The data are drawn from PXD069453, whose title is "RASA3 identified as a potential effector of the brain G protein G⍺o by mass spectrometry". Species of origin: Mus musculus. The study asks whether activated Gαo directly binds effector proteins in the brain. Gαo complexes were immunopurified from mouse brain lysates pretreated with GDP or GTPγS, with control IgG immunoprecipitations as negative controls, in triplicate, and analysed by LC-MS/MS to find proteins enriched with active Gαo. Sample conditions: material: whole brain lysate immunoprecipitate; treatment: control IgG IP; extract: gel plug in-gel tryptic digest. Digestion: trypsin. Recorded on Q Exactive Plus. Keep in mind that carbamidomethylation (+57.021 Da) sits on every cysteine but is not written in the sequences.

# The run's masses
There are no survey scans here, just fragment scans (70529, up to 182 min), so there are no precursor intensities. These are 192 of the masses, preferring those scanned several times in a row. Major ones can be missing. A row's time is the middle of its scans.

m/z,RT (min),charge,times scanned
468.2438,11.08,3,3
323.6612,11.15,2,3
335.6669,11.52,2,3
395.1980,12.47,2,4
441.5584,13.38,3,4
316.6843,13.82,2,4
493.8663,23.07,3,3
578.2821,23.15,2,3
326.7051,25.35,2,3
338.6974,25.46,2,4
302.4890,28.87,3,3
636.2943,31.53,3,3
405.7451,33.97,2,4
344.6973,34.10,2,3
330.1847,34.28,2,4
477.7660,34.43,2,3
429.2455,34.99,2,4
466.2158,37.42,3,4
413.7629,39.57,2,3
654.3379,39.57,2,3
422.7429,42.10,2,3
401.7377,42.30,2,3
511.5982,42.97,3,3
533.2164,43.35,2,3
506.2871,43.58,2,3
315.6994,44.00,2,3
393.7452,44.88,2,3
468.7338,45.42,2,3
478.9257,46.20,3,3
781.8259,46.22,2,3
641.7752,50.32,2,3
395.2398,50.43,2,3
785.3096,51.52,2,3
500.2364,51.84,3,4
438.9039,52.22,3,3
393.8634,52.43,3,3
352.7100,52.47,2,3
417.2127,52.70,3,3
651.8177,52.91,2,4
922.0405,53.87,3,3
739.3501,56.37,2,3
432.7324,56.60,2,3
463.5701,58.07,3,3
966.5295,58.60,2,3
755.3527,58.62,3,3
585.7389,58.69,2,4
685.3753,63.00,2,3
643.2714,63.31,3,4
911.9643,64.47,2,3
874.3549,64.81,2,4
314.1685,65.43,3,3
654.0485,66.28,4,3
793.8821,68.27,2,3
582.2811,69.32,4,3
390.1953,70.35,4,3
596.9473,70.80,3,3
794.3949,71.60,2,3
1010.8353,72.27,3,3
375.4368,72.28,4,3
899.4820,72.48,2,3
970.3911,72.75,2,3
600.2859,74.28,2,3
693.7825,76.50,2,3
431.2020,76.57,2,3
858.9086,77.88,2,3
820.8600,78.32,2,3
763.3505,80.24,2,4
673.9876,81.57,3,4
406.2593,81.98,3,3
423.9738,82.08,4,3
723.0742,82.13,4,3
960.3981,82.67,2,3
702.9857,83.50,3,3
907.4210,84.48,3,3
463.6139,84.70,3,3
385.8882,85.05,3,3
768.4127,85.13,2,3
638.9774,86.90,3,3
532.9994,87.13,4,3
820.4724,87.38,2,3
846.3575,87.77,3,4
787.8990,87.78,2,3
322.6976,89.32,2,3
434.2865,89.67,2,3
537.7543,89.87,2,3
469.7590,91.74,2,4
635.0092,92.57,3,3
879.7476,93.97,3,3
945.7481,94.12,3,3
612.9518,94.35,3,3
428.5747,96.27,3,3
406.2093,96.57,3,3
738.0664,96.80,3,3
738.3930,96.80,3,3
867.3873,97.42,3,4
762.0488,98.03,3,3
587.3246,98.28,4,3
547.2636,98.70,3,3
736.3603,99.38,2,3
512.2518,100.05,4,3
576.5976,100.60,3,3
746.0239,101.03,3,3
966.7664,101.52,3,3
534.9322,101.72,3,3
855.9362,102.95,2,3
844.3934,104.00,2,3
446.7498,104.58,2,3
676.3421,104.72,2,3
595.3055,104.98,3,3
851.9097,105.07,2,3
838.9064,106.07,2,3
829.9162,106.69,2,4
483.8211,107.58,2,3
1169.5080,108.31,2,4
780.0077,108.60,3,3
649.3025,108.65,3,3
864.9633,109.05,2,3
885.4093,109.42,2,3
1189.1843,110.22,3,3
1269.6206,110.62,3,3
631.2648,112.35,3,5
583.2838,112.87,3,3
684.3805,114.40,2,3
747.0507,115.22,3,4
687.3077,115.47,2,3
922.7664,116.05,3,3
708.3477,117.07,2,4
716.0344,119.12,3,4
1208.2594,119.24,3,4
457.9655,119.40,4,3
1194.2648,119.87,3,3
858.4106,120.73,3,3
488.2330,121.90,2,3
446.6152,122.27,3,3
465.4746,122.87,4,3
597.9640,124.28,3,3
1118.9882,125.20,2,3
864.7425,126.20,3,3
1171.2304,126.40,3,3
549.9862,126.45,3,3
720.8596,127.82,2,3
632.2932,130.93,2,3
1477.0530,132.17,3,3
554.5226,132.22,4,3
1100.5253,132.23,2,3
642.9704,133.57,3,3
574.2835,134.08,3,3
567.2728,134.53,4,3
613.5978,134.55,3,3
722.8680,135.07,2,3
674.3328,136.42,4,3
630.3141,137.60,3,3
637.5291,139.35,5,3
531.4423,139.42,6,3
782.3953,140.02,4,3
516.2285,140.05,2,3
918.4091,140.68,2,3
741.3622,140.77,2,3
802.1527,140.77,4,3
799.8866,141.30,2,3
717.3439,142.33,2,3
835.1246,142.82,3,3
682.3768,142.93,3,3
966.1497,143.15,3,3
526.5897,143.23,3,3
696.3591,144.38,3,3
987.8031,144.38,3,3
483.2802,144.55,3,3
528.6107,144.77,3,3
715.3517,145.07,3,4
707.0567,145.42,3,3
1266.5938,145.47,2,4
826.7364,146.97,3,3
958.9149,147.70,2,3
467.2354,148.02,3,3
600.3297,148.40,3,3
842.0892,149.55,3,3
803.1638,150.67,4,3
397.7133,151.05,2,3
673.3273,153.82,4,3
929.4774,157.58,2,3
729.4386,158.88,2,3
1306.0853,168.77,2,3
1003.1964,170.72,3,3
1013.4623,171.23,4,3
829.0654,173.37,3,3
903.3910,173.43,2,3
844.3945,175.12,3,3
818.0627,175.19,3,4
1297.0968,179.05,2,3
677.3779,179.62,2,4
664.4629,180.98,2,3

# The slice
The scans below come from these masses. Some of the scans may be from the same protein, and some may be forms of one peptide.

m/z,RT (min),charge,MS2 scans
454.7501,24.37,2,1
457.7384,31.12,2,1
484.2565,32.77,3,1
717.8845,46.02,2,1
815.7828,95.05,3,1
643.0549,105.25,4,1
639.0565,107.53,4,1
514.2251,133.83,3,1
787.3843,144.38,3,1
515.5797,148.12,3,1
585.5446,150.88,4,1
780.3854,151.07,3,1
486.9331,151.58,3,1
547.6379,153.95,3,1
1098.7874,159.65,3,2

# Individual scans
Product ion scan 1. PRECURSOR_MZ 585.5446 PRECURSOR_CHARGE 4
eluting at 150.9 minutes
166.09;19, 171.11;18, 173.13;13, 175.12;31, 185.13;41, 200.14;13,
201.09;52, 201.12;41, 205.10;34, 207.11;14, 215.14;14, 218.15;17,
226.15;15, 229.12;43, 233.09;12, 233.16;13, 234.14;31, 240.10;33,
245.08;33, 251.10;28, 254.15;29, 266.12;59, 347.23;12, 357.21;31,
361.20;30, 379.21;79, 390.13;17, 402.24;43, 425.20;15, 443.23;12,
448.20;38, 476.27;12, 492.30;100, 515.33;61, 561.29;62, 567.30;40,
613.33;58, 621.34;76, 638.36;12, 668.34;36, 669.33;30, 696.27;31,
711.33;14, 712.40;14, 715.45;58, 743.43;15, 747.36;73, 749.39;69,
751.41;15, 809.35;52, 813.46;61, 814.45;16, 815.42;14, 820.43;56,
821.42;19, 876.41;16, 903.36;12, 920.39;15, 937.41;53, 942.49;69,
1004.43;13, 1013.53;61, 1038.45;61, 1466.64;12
Fragment matches:
mz,ion
234.14,y2
347.23,y3
476.27,y4
613.33,y5
712.40,y6
942.49,y8
1013.53,y9
266.12,b2
379.21,b3
492.30,b4
621.34,b5
749.39,b6
820.43,b7
361.20,b3-H2O
Best hit: HQILEQAVEDYAETVHQ(+0.98)LSK (almost certain)
From: Spectrin beta chain, non-erythrocytic 1 (Sptbn1, Q62261)

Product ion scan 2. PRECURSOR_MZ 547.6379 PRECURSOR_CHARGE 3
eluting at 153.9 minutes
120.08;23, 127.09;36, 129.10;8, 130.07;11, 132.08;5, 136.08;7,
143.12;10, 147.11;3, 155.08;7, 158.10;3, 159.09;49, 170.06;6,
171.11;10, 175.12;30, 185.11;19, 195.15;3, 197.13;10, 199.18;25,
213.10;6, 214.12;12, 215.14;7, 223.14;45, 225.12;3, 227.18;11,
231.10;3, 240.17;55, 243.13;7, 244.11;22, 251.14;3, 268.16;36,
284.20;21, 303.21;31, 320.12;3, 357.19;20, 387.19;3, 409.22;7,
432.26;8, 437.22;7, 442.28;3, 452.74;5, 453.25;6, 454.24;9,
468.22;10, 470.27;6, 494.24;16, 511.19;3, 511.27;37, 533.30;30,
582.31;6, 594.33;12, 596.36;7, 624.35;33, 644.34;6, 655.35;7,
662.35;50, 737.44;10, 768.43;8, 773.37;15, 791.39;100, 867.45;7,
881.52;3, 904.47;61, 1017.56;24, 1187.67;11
Fragment matches:
mz,ion
175.12,y1
303.21,y2
432.26,y3
533.30,y4
662.35,y5
791.39,y6
904.47,y7
452.74,y7++
1017.56,y8
1187.67,y10
594.33,y10++
155.08,b1
268.16,b2
454.24,b3
511.27,b4
624.35,b5
737.44,b6
644.34,y5-H2O
773.37,y6-H2O
387.19,y6-H2O++
251.14,b2-NH3
437.22,b3-NH3
494.24,b4-NH3
127.09,a1
240.17,a2
596.36,a5
143.12,int GL-CO
171.11,int GL
199.18,int LL-CO
215.14,int IE-CO
225.12,int IE-H2O
227.18,int LL
231.10,int ET
243.13,int IE
244.11,int WG
284.20,int GLL
357.19,int LWG
470.27,int LWGL
159.09,imm. W
453.25,y7++ isotope
Best hit: (+26.02)-QLWGLLIEETEKR (highly likely)
From: Spectrin beta chain, non-erythrocytic 1 (Sptbn1, Q62261)

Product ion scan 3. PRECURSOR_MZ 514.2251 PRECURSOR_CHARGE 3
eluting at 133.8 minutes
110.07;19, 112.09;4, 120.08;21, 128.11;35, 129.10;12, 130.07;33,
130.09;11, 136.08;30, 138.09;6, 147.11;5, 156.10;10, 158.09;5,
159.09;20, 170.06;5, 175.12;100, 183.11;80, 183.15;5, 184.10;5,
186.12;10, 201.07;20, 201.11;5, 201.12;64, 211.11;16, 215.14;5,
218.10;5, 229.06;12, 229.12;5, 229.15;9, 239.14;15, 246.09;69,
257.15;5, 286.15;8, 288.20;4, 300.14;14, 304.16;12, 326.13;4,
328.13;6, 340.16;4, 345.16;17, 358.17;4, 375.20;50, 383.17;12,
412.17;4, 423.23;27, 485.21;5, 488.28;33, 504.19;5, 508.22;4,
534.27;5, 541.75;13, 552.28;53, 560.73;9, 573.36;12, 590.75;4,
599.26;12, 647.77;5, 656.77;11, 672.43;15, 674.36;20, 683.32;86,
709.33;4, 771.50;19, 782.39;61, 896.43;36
Fragment matches:
mz,ion
175.12,y1
304.16,y2
375.20,y3
488.28,y4
674.36,y5
485.21,y7++
541.75,y8++
599.26,y9++
656.77,y10++
229.12,b2
158.09,y1-NH3
286.15,y2-H2O
358.17,y3-NH3
590.75,y9-NH3++
647.77,y10-H2O++
211.11,b2-H2O
326.13,b3-H2O
201.12,a2
508.22,precursor-H2O+++
112.09,imm. R-NH3
159.09,imm. W
Best hit: EVDDLEQWIAER + a calcium ion in place of two protons (+37.947 Da) (site open) (highly likely)
From: Spectrin beta chain, non-erythrocytic 1 (Sptbn1, Q62261)

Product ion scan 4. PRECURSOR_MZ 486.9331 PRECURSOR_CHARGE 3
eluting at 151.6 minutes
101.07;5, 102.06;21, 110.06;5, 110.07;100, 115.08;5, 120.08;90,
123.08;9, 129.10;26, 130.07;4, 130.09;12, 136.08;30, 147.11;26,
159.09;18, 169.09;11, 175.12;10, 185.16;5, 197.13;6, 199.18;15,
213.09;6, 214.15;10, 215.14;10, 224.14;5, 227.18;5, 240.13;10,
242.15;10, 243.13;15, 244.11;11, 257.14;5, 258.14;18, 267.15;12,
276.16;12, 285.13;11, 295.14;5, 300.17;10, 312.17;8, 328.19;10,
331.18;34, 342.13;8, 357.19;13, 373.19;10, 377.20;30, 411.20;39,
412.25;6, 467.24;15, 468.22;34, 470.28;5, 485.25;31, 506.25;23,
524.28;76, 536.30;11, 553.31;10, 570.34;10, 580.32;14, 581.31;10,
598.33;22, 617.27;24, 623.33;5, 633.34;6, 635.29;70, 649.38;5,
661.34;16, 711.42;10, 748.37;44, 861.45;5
Fragment matches:
mz,ion
147.11,y1
276.16,y2
377.20,y3
506.25,y4
635.29,y5
748.37,y6
861.45,y7
242.15,b2
485.25,b4
598.33,b5
711.42,b6
129.10,y1-H2O
130.09,y1-NH3
258.14,y2-H2O
617.27,y5-H2O
224.14,b2-H2O
411.20,b3-NH3
467.24,b4-H2O
468.22,b4-NH3
580.32,b5-H2O
581.31,b5-NH3
101.07,a1
214.15,a2
570.34,a5
199.18,int LL-CO
215.14,int IE-CO
227.18,int LL
243.13,int IE
244.11,int WG
300.17,int LW
357.19,int LWG
470.28,int LWGL
102.06,imm. E
159.09,imm. W
Best hit: QLWGLLIEETEK (almost certain)
From: Spectrin beta chain, non-erythrocytic 1 (Sptbn1, Q62261)

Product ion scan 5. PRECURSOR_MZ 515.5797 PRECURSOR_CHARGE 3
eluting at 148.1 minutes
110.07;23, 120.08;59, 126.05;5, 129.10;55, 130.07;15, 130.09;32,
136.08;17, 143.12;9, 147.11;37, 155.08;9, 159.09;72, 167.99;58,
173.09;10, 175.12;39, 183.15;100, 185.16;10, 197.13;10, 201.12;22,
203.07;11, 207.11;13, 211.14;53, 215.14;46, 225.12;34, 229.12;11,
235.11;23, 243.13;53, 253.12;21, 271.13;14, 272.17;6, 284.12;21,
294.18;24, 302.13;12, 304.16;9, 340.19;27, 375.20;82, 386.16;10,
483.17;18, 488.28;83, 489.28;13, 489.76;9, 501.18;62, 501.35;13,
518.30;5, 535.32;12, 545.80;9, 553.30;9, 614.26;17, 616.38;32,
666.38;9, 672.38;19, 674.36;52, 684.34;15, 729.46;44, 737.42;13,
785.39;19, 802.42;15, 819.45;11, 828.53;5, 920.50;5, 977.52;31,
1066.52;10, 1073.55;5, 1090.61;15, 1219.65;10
Compared with scan 3, this peptide measures about 4.06 Da heavier. The peaks in common include that scan's y1, y2, y3, y4 and y5.
Fragment matches:
mz,ion
175.12,y1
304.16,y2
375.20,y3
488.28,y4
674.36,y5
802.42,y6
271.13,b2
386.16,b3
501.18,b4
614.26,b5
253.12,b2-H2O
483.17,b4-H2O
243.13,a2
159.09,imm. W
Best hit: (+42.01)-EVDDLEQWIAER (more likely than not)
From: Spectrin beta chain, non-erythrocytic 1 (Sptbn1, Q62261), if the peptide is right

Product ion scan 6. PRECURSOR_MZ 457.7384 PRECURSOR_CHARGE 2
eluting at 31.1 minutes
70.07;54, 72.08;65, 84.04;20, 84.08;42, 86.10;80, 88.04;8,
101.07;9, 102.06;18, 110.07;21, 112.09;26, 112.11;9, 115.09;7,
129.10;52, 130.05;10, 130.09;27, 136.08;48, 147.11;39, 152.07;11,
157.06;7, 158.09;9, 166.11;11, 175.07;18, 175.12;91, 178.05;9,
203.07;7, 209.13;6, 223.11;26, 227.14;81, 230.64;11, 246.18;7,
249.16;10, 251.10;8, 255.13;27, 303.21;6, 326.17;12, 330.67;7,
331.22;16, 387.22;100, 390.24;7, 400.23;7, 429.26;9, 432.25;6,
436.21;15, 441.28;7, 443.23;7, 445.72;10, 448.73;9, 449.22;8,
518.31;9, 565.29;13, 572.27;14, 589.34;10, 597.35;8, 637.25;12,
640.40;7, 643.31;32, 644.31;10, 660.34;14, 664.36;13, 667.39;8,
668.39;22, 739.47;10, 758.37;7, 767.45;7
Fragment matches:
mz,ion
175.12,y1
331.22,y2
660.34,y5
330.67,y5++
387.22,y6++
255.13,b2
326.17,b3
158.09,y1-NH3
443.23,y3-NH3
572.27,y4-NH3
643.31,y5-NH3
227.14,a2
448.73,precursor-H2O++
449.22,precursor-NH3++
84.04,imm. E-H2O
86.10,imm. L/I
88.04,imm. D
102.06,imm. E
112.09,imm. R-NH3
Best hit: (+26.02)-DLAEERR (highly likely)
From: Spectrin beta chain, non-erythrocytic 1 (Sptbn1, Q62261) (or a close relative)

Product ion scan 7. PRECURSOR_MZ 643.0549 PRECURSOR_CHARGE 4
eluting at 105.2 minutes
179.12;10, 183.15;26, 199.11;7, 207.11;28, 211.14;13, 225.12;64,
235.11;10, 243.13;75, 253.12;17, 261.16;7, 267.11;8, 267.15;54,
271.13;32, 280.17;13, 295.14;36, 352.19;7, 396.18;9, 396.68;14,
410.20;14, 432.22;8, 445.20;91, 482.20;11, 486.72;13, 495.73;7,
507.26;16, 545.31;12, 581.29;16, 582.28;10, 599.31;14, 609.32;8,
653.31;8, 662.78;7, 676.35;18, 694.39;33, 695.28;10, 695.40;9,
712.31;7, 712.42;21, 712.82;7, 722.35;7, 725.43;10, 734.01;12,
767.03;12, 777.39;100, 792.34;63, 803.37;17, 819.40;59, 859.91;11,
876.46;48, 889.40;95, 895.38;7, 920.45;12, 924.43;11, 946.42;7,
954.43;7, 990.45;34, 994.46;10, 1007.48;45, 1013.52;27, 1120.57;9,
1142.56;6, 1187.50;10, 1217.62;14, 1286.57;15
Fragment matches:
mz,ion
432.22,y3
545.31,y4
676.35,y5
777.39,y6
876.46,y7
1013.52,y8
507.26,y8++
1142.56,y9
653.31,y10++
803.37,y13++
859.91,y14++
924.43,y15++
734.01,y19+++
767.03,y20+++
271.13,b2
722.35,b7
253.12,b2-H2O
352.19,b3-H2O
243.13,a2
Best hit: (+42.01)-EVVAGSHELGQDYEHVTMLQER (about even)
From: Spectrin beta chain, non-erythrocytic 1 (Sptbn1, Q62261), if the peptide is right

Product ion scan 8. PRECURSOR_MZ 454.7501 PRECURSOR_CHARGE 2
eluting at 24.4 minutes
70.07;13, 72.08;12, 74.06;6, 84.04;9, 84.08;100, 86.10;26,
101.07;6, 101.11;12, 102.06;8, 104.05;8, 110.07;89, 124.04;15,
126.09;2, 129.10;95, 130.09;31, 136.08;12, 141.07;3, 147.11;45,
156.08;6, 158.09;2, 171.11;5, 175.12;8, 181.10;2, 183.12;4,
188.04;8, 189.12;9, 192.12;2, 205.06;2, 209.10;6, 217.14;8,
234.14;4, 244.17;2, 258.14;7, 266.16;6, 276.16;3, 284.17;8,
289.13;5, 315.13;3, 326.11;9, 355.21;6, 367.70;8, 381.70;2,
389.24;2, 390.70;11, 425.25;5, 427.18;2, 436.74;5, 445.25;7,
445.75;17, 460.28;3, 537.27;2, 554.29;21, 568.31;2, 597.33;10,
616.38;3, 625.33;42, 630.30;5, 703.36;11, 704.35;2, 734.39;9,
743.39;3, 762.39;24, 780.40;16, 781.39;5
Fragment matches:
mz,ion
147.11,y1
284.17,y2
355.21,y3
183.12,b1
425.25,b3
554.29,b4
625.33,b5
762.39,b6
381.70,b6++
129.10,y1-H2O
130.09,y1-NH3
266.16,y2-H2O
537.27,b4-NH3
597.33,a5
734.39,a6
445.75,precursor-H2O++
84.04,imm. E-H2O
84.08,imm. K-NH3
86.10,imm. L/I
101.11,imm. K
102.06,imm. E
110.07,imm. H
Best hit: (+26.02)-RLEEAHK (more likely than not)
From: Spectrin beta chain, non-erythrocytic 1 (Sptbn1, Q62261), if the peptide is right

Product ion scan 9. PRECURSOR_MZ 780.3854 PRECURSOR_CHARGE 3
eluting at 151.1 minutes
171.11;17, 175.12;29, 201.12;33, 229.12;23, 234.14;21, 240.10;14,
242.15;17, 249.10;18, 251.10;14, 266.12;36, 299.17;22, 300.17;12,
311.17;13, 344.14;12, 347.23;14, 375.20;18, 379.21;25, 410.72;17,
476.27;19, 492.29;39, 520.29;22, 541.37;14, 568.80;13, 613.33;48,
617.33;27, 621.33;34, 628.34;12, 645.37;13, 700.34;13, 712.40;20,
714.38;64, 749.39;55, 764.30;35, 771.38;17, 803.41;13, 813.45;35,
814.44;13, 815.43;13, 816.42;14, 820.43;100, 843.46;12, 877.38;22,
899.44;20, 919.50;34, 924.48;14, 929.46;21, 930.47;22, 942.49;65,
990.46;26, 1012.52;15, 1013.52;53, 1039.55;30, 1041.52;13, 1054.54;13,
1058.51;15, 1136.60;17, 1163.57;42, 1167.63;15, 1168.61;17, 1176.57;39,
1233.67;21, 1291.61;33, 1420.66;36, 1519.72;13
The same neutral mass as scan 1, in a different charge state and at about the same time. Recurring here: scan 1's b7, y2, y3, y4, y5, y6, y8 and y9.
Fragment matches:
mz,ion
234.14,y2
347.23,y3
476.27,y4
613.33,y5
712.40,y6
813.45,y7
942.49,y8
1013.52,y9
1291.61,y11
1420.66,y12
1519.72,y13
266.12,b2
379.21,b3
492.29,b4
621.33,b5
311.17,b5++
749.39,b6
375.20,b6++
820.43,b7
410.72,b7++
919.50,b8
1163.57,b10
924.48,y8-H2O
249.10,b2-NH3
803.41,b7-NH3
171.11,int AV
201.12,int TV
229.12,int VE
242.15,int QI
299.17,int QAV
344.14,int VED
Best hit: HQILEQAVEDYAETVHQ(+0.98)LSK (almost certain)
From: Spectrin beta chain, non-erythrocytic 1 (Sptbn1, Q62261)

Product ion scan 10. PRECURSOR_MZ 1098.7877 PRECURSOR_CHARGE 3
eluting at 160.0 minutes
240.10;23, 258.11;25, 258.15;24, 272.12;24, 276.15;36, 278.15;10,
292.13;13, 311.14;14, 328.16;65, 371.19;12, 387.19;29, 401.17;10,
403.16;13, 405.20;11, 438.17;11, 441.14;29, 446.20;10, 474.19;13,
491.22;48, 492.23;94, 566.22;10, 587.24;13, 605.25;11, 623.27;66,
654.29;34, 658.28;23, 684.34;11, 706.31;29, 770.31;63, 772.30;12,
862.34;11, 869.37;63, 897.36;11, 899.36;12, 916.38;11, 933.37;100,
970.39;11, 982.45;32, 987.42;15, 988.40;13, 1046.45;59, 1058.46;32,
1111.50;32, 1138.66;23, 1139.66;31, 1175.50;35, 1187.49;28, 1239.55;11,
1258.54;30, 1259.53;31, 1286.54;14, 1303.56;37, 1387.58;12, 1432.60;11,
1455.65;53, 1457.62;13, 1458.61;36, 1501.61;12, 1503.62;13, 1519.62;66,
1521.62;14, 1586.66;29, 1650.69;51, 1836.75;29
Fragment matches:
mz,ion
276.15,y2
405.20,y3
492.23,y4
623.27,y5
770.31,y6
933.37,y7
1046.45,y8
1175.50,y9
1303.56,y10
1432.60,y11
1519.62,y12
1836.75,y14
328.16,b3
491.22,b4
654.29,b5
916.38,b7
987.42,b8
1058.46,b9
1187.49,b10
1258.54,b11
1387.58,b12
1458.61,b13
258.15,y2-H2O
387.19,y3-H2O
706.31,y6-CH4SO
869.37,y7-CH4SO
1111.50,y9-CH4SO
1239.55,y10-CH4SO
1286.54,y10-NH3
1501.61,y12-H2O
1586.66,y13-CH4SO
311.14,b3-NH3
899.36,b7-NH3
970.39,b8-NH3
240.10,int EQ-H2O
258.11,int EQ
272.12,int AAE
292.13,int QY
371.19,int QEL
401.17,int AEAE
1259.53,b11 isotope
Best hit: AQQYYFDAAEAEAWMSEQELYM(+15.99)MSEEK (almost certain)
From: Spectrin beta chain, non-erythrocytic 1 (Sptbn1, Q62261)

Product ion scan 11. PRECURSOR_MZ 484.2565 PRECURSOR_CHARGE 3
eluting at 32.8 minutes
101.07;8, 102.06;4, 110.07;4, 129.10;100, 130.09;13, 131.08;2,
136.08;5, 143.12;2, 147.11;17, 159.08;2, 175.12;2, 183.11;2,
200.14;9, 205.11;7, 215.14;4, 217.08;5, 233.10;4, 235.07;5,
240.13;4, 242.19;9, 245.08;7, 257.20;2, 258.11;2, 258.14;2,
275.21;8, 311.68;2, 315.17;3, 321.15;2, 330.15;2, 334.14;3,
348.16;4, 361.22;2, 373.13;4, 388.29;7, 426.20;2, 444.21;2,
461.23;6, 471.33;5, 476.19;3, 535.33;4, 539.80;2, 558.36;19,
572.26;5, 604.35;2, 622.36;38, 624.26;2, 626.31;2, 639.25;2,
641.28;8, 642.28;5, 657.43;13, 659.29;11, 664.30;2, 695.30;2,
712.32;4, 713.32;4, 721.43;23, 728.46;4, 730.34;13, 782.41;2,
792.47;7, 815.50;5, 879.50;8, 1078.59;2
Fragment matches:
mz,ion
147.11,y1
275.21,y2
388.29,y3
535.33,y4
622.36,y5
311.68,y5++
721.43,y6
361.22,y6++
792.47,y7
879.50,y8
626.31,y11++
200.14,b2
315.17,b3
444.21,b4
572.26,b5
659.29,b6
330.15,b6++
730.34,b7
129.10,y1-H2O
130.09,y1-NH3
257.20,y2-H2O
471.33,y4-CH4SO
558.36,y5-CH4SO
604.35,y5-H2O
657.43,y6-CH4SO
728.46,y7-CH4SO
815.50,y8-CH4SO
183.11,b2-NH3
426.20,b4-H2O
641.28,b6-H2O
642.28,b6-NH3
321.15,b6-H2O++
712.32,b7-H2O
713.32,b7-NH3
131.08,int SA-CO
159.08,int SA
217.08,int DE-CO
235.07,int SM(+15.99)
240.13,int SAV-H2O
242.19,int LK
245.08,int DE
258.11,int EQ
258.14,int SAV
334.14,int VSM(+15.99)
373.13,int DEQ
101.07,imm. Q
102.06,imm. E
Best hit: AKDEQSAVSM(+15.99)LKK (almost certain)
From: Spectrin beta chain, non-erythrocytic 1 (Sptbn1, Q62261)

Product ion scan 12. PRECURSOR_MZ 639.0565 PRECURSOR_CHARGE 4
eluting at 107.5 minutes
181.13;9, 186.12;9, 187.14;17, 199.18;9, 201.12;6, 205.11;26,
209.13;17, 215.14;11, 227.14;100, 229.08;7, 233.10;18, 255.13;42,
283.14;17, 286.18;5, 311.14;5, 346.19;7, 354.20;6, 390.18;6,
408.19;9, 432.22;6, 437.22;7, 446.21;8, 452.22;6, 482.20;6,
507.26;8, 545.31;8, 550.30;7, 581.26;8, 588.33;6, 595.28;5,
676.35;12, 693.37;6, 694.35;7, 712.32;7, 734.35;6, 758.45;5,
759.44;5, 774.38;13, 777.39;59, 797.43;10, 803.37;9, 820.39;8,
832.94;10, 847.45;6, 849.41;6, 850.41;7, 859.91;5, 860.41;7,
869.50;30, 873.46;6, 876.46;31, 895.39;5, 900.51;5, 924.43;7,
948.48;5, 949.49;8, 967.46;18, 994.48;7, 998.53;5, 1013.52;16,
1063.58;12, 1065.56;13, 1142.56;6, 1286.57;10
Fragment matches:
mz,ion
432.22,y3
545.31,y4
676.35,y5
777.39,y6
876.46,y7
1013.52,y8
507.26,y8++
1142.56,y9
803.37,y13++
859.91,y14++
924.43,y15++
255.13,b2
354.20,b3
948.48,b9
227.14,a2
201.12,int VT
437.22,int HELG
860.41,y14++ isotope
Best hit: (+26.02)-EVVAGSHELGQDYEHVTMLQER (highly likely)
From: Spectrin beta chain, non-erythrocytic 1 (Sptbn1, Q62261)

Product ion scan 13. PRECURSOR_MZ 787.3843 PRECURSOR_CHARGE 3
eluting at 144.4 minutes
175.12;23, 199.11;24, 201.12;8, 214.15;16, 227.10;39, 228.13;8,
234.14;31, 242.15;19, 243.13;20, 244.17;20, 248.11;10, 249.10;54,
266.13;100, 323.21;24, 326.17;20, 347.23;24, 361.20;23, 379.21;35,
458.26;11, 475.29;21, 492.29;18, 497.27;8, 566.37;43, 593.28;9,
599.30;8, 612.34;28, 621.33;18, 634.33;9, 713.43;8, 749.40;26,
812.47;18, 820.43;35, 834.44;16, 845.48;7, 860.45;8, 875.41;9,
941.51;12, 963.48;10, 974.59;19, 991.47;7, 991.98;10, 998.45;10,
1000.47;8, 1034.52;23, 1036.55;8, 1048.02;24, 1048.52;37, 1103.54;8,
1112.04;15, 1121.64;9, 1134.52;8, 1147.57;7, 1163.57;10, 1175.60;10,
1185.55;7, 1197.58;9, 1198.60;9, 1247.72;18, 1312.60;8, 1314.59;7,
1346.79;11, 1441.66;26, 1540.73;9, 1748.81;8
Relative to scan 1, this peptide measures about 20.98 Da heavier. The peaks in common include that scan's b2, b3, b4, b5, b6, b7, y2 and y3. Moved by the same mass: that scan's y8 to 963.48, y9 to 1034.52.
Fragment matches:
mz,ion
234.14,y2
347.23,y3
475.29,y4
612.34,y5
812.47,y7
963.48,y8
1034.52,y9
1197.58,y10
599.30,y10++
1312.60,y11
1441.66,y12
1540.73,y13
991.47,y17++
1048.02,y18++
1112.04,y19++
266.13,b2
379.21,b3
492.29,b4
621.33,b5
749.40,b6
820.43,b7
1163.57,b10
1748.81,b15
458.26,y4-NH3
1103.54,y19-NH3++
248.11,b2-H2O
249.10,b2-NH3
361.20,b3-H2O
201.12,int TV
214.15,int QI-CO
242.15,int QI
243.13,int LE
991.98,y17++ isotope
1048.52,y18++ isotope
Best hit: HQILEQAVEDYAETVHQLSK + a sodium ion in place of a proton (+21.982 Da) (site open) (highly likely)
From: Spectrin beta chain, non-erythrocytic 1 (Sptbn1, Q62261)

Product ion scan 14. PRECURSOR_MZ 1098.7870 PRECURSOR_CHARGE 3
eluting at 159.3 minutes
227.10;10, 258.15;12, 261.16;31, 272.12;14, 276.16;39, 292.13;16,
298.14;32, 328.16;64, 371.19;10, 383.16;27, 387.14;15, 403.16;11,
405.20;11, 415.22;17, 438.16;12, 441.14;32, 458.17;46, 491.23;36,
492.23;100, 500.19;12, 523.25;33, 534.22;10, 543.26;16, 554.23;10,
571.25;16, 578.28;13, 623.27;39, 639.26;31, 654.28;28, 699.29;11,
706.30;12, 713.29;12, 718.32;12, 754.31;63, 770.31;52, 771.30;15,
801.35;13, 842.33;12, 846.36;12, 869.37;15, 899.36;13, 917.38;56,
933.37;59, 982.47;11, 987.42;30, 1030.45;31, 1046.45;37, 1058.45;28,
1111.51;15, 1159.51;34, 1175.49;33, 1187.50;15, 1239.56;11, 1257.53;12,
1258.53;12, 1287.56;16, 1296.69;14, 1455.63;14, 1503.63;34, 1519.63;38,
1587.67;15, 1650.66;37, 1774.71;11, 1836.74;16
The same precursor as scan 10. A modification may sit on another residue here, which would move the fragments between the two sites. Recurring here: scan 10's b9, b10, b11, y2, y3, y4, y5 and y14.
Fragment matches:
mz,ion
276.16,y2
405.20,y3
492.23,y4
623.27,y5
754.31,y6
917.38,y7
1030.45,y8
1159.51,y9
1287.56,y10
1503.63,y12
1650.66,y13
1836.74,y14
328.16,b3
491.23,b4
654.28,b5
801.35,b6
987.42,b8
1058.45,b9
1187.50,b10
1258.53,b11
258.15,y2-H2O
571.25,y9-H2O++
899.36,b7-NH3
1774.71,b15-NH3
272.12,int AAE
292.13,int QY
371.19,int QEL
Best hit: AQQYYFDAAEAEAWM(+15.99)SEQELYMMSEEK (about even); alternatively AQQYYFDAAEAEAWMSEQELYM(+15.99)MSEEK (less likely); alternatively AQQYYFDAAEAEAWMSEQELYMM(+15.99)SEEK (less likely)
These differ only in where the modification sits.
From: Spectrin beta chain, non-erythrocytic 1 (Sptbn1, Q62261)

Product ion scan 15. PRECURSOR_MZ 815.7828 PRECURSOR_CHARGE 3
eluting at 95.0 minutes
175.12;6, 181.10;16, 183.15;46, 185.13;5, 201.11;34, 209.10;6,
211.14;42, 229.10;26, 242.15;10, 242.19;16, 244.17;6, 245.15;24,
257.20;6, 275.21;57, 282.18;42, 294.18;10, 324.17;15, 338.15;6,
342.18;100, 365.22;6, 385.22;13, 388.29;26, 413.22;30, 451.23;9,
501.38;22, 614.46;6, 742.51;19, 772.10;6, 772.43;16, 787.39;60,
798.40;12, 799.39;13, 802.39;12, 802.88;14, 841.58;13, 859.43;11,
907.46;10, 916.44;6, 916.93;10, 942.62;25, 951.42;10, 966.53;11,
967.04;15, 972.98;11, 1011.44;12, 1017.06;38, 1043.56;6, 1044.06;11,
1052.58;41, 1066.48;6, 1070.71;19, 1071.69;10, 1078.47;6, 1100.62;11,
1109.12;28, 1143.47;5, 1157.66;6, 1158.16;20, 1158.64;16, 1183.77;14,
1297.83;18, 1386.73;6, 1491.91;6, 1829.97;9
Fragment matches:
mz,ion
275.21,y2
388.29,y3
501.38,y4
614.46,y5
742.51,y6
841.58,y7
942.62,y8
1070.71,y9
1183.77,y10
1297.83,y11
1491.91,y13
966.53,y17++
1017.06,y18++
1052.58,y19++
1109.12,y20++
1157.66,y21++
772.10,y21+++
229.10,b2
342.18,b3
413.22,b4
1011.44,b10
802.88,b15++
916.44,b17++
972.98,b18++
257.20,y2-H2O
1043.56,y19-H2O++
1044.06,y19-NH3++
1100.62,y20-NH3++
324.17,b3-H2O
201.11,a2
183.15,int PL-CO
185.13,int LA
211.14,int PL
242.15,int LQ
242.19,int IK
282.18,int PLA
Best hit: MPLATSTDHGHNLQTVQLLIKK (almost certain)
From: Spectrin beta chain, non-erythrocytic 1 (Sptbn1, Q62261)

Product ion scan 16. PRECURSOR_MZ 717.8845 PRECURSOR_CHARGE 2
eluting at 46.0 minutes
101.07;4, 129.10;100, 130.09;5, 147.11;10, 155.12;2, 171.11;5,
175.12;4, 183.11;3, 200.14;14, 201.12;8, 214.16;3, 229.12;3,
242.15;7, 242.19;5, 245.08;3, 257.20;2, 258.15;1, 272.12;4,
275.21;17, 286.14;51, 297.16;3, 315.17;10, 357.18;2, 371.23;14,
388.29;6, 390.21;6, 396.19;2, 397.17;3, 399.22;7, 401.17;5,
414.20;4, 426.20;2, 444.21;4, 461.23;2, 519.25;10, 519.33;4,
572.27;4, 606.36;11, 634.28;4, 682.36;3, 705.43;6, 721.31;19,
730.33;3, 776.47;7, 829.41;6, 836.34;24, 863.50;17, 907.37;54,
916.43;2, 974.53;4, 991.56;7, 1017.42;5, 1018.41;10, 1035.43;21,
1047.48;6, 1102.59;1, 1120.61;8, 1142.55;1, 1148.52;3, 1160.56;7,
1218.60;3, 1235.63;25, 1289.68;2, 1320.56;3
Relative to scan 11, the neutral mass is about 15.99 Da lighter. The peaks in common include that scan's b2, b3, b4, b5, b7, y1, y2 and y3. Shifted by that mass: scan 11's y4 to 519.33, y5 to 606.36, y6 to 705.43, y7 to 776.47, y8 to 863.50.
Fragment matches:
mz,ion
147.11,y1
275.21,y2
388.29,y3
519.33,y4
606.36,y5
705.43,y6
776.47,y7
863.50,y8
991.56,y9
1120.61,y10
1235.63,y11
682.36,y12++
200.14,b2
315.17,b3
444.21,b4
572.27,b5
730.33,b7
829.41,b8
916.43,b9
1047.48,b10
1160.56,b11
129.10,y1-H2O
130.09,y1-NH3
257.20,y2-H2O
974.53,y9-NH3
1102.59,y10-H2O
1218.60,y11-NH3
183.11,b2-NH3
297.16,b3-H2O
426.20,b4-H2O
1142.55,b11-H2O
258.15,int SAV
101.07,imm. Q
Best hit: AKDEQSAVSMLKK (almost certain)
From: Spectrin beta chain, non-erythrocytic 1 (Sptbn1, Q62261)
Probably co-isolated: LGDLQADSDESQR [z=2] - b2 171.11, y1 175.12, b3 286.14, y3 390.21, b4 399.22, y4 519.25, y5 634.28, y6 721.31, y7 836.34, y8 907.37, y9 1035.43, y10 1148.52, y12 1320.56

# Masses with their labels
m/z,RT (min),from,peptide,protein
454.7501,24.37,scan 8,(+26.02)-RLEEAHK (uncertain),"Sptbn1, if the peptide is right"
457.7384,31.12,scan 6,(+26.02)-DLAEERR,Sptbn1 (or a close relative)
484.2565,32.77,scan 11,AKDEQSAVSM(+15.99)LKK,Sptbn1
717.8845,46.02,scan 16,AKDEQSAVSMLKK,Sptbn1
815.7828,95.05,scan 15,MPLATSTDHGHNLQTVQLLIKK,Sptbn1
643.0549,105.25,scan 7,(+42.01)-EVVAGSHELGQDYEHVTMLQER (uncertain),"Sptbn1, if the peptide is right"
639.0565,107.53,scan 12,(+26.02)-EVVAGSHELGQDYEHVTMLQER,Sptbn1
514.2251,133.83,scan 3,"EVDDLEQWIAER, carrying a calcium ion in place of two protons (+37.947 Da) at an undetermined site",Sptbn1
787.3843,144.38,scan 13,"HQILEQAVEDYAETVHQLSK and a sodium ion in place of a proton (+21.982 Da), position not fixed by the fragments",Sptbn1
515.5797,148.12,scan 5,(+42.01)-EVDDLEQWIAER (uncertain),"Sptbn1, if the peptide is right"
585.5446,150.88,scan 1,HQILEQAVEDYAETVHQ(+0.98)LSK,Sptbn1
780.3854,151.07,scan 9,HQILEQAVEDYAETVHQ(+0.98)LSK,Sptbn1
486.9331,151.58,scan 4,QLWGLLIEETEK,Sptbn1
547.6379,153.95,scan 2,(+26.02)-QLWGLLIEETEKR,Sptbn1
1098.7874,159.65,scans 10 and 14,AQQYYFDAAEAEAWMSEQELYM(+15.99)MSEEK,Sptbn1

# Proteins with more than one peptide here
- Scans 1, 2, 3, 4, 6, 9, 10, 11, 12, 13, 14, 15 and 16: 9 peptides of Spectrin beta chain, non-erythrocytic 1 (Sptbn1, Q62261). These scans cover residues 1505-1526, 1572-1584, 1594-1653, 1685-1691 and 1706-1739 of its 2363 residues. 1 of the peptides could also come from a close relative. Scans 5, 7 and 8 may belong here too.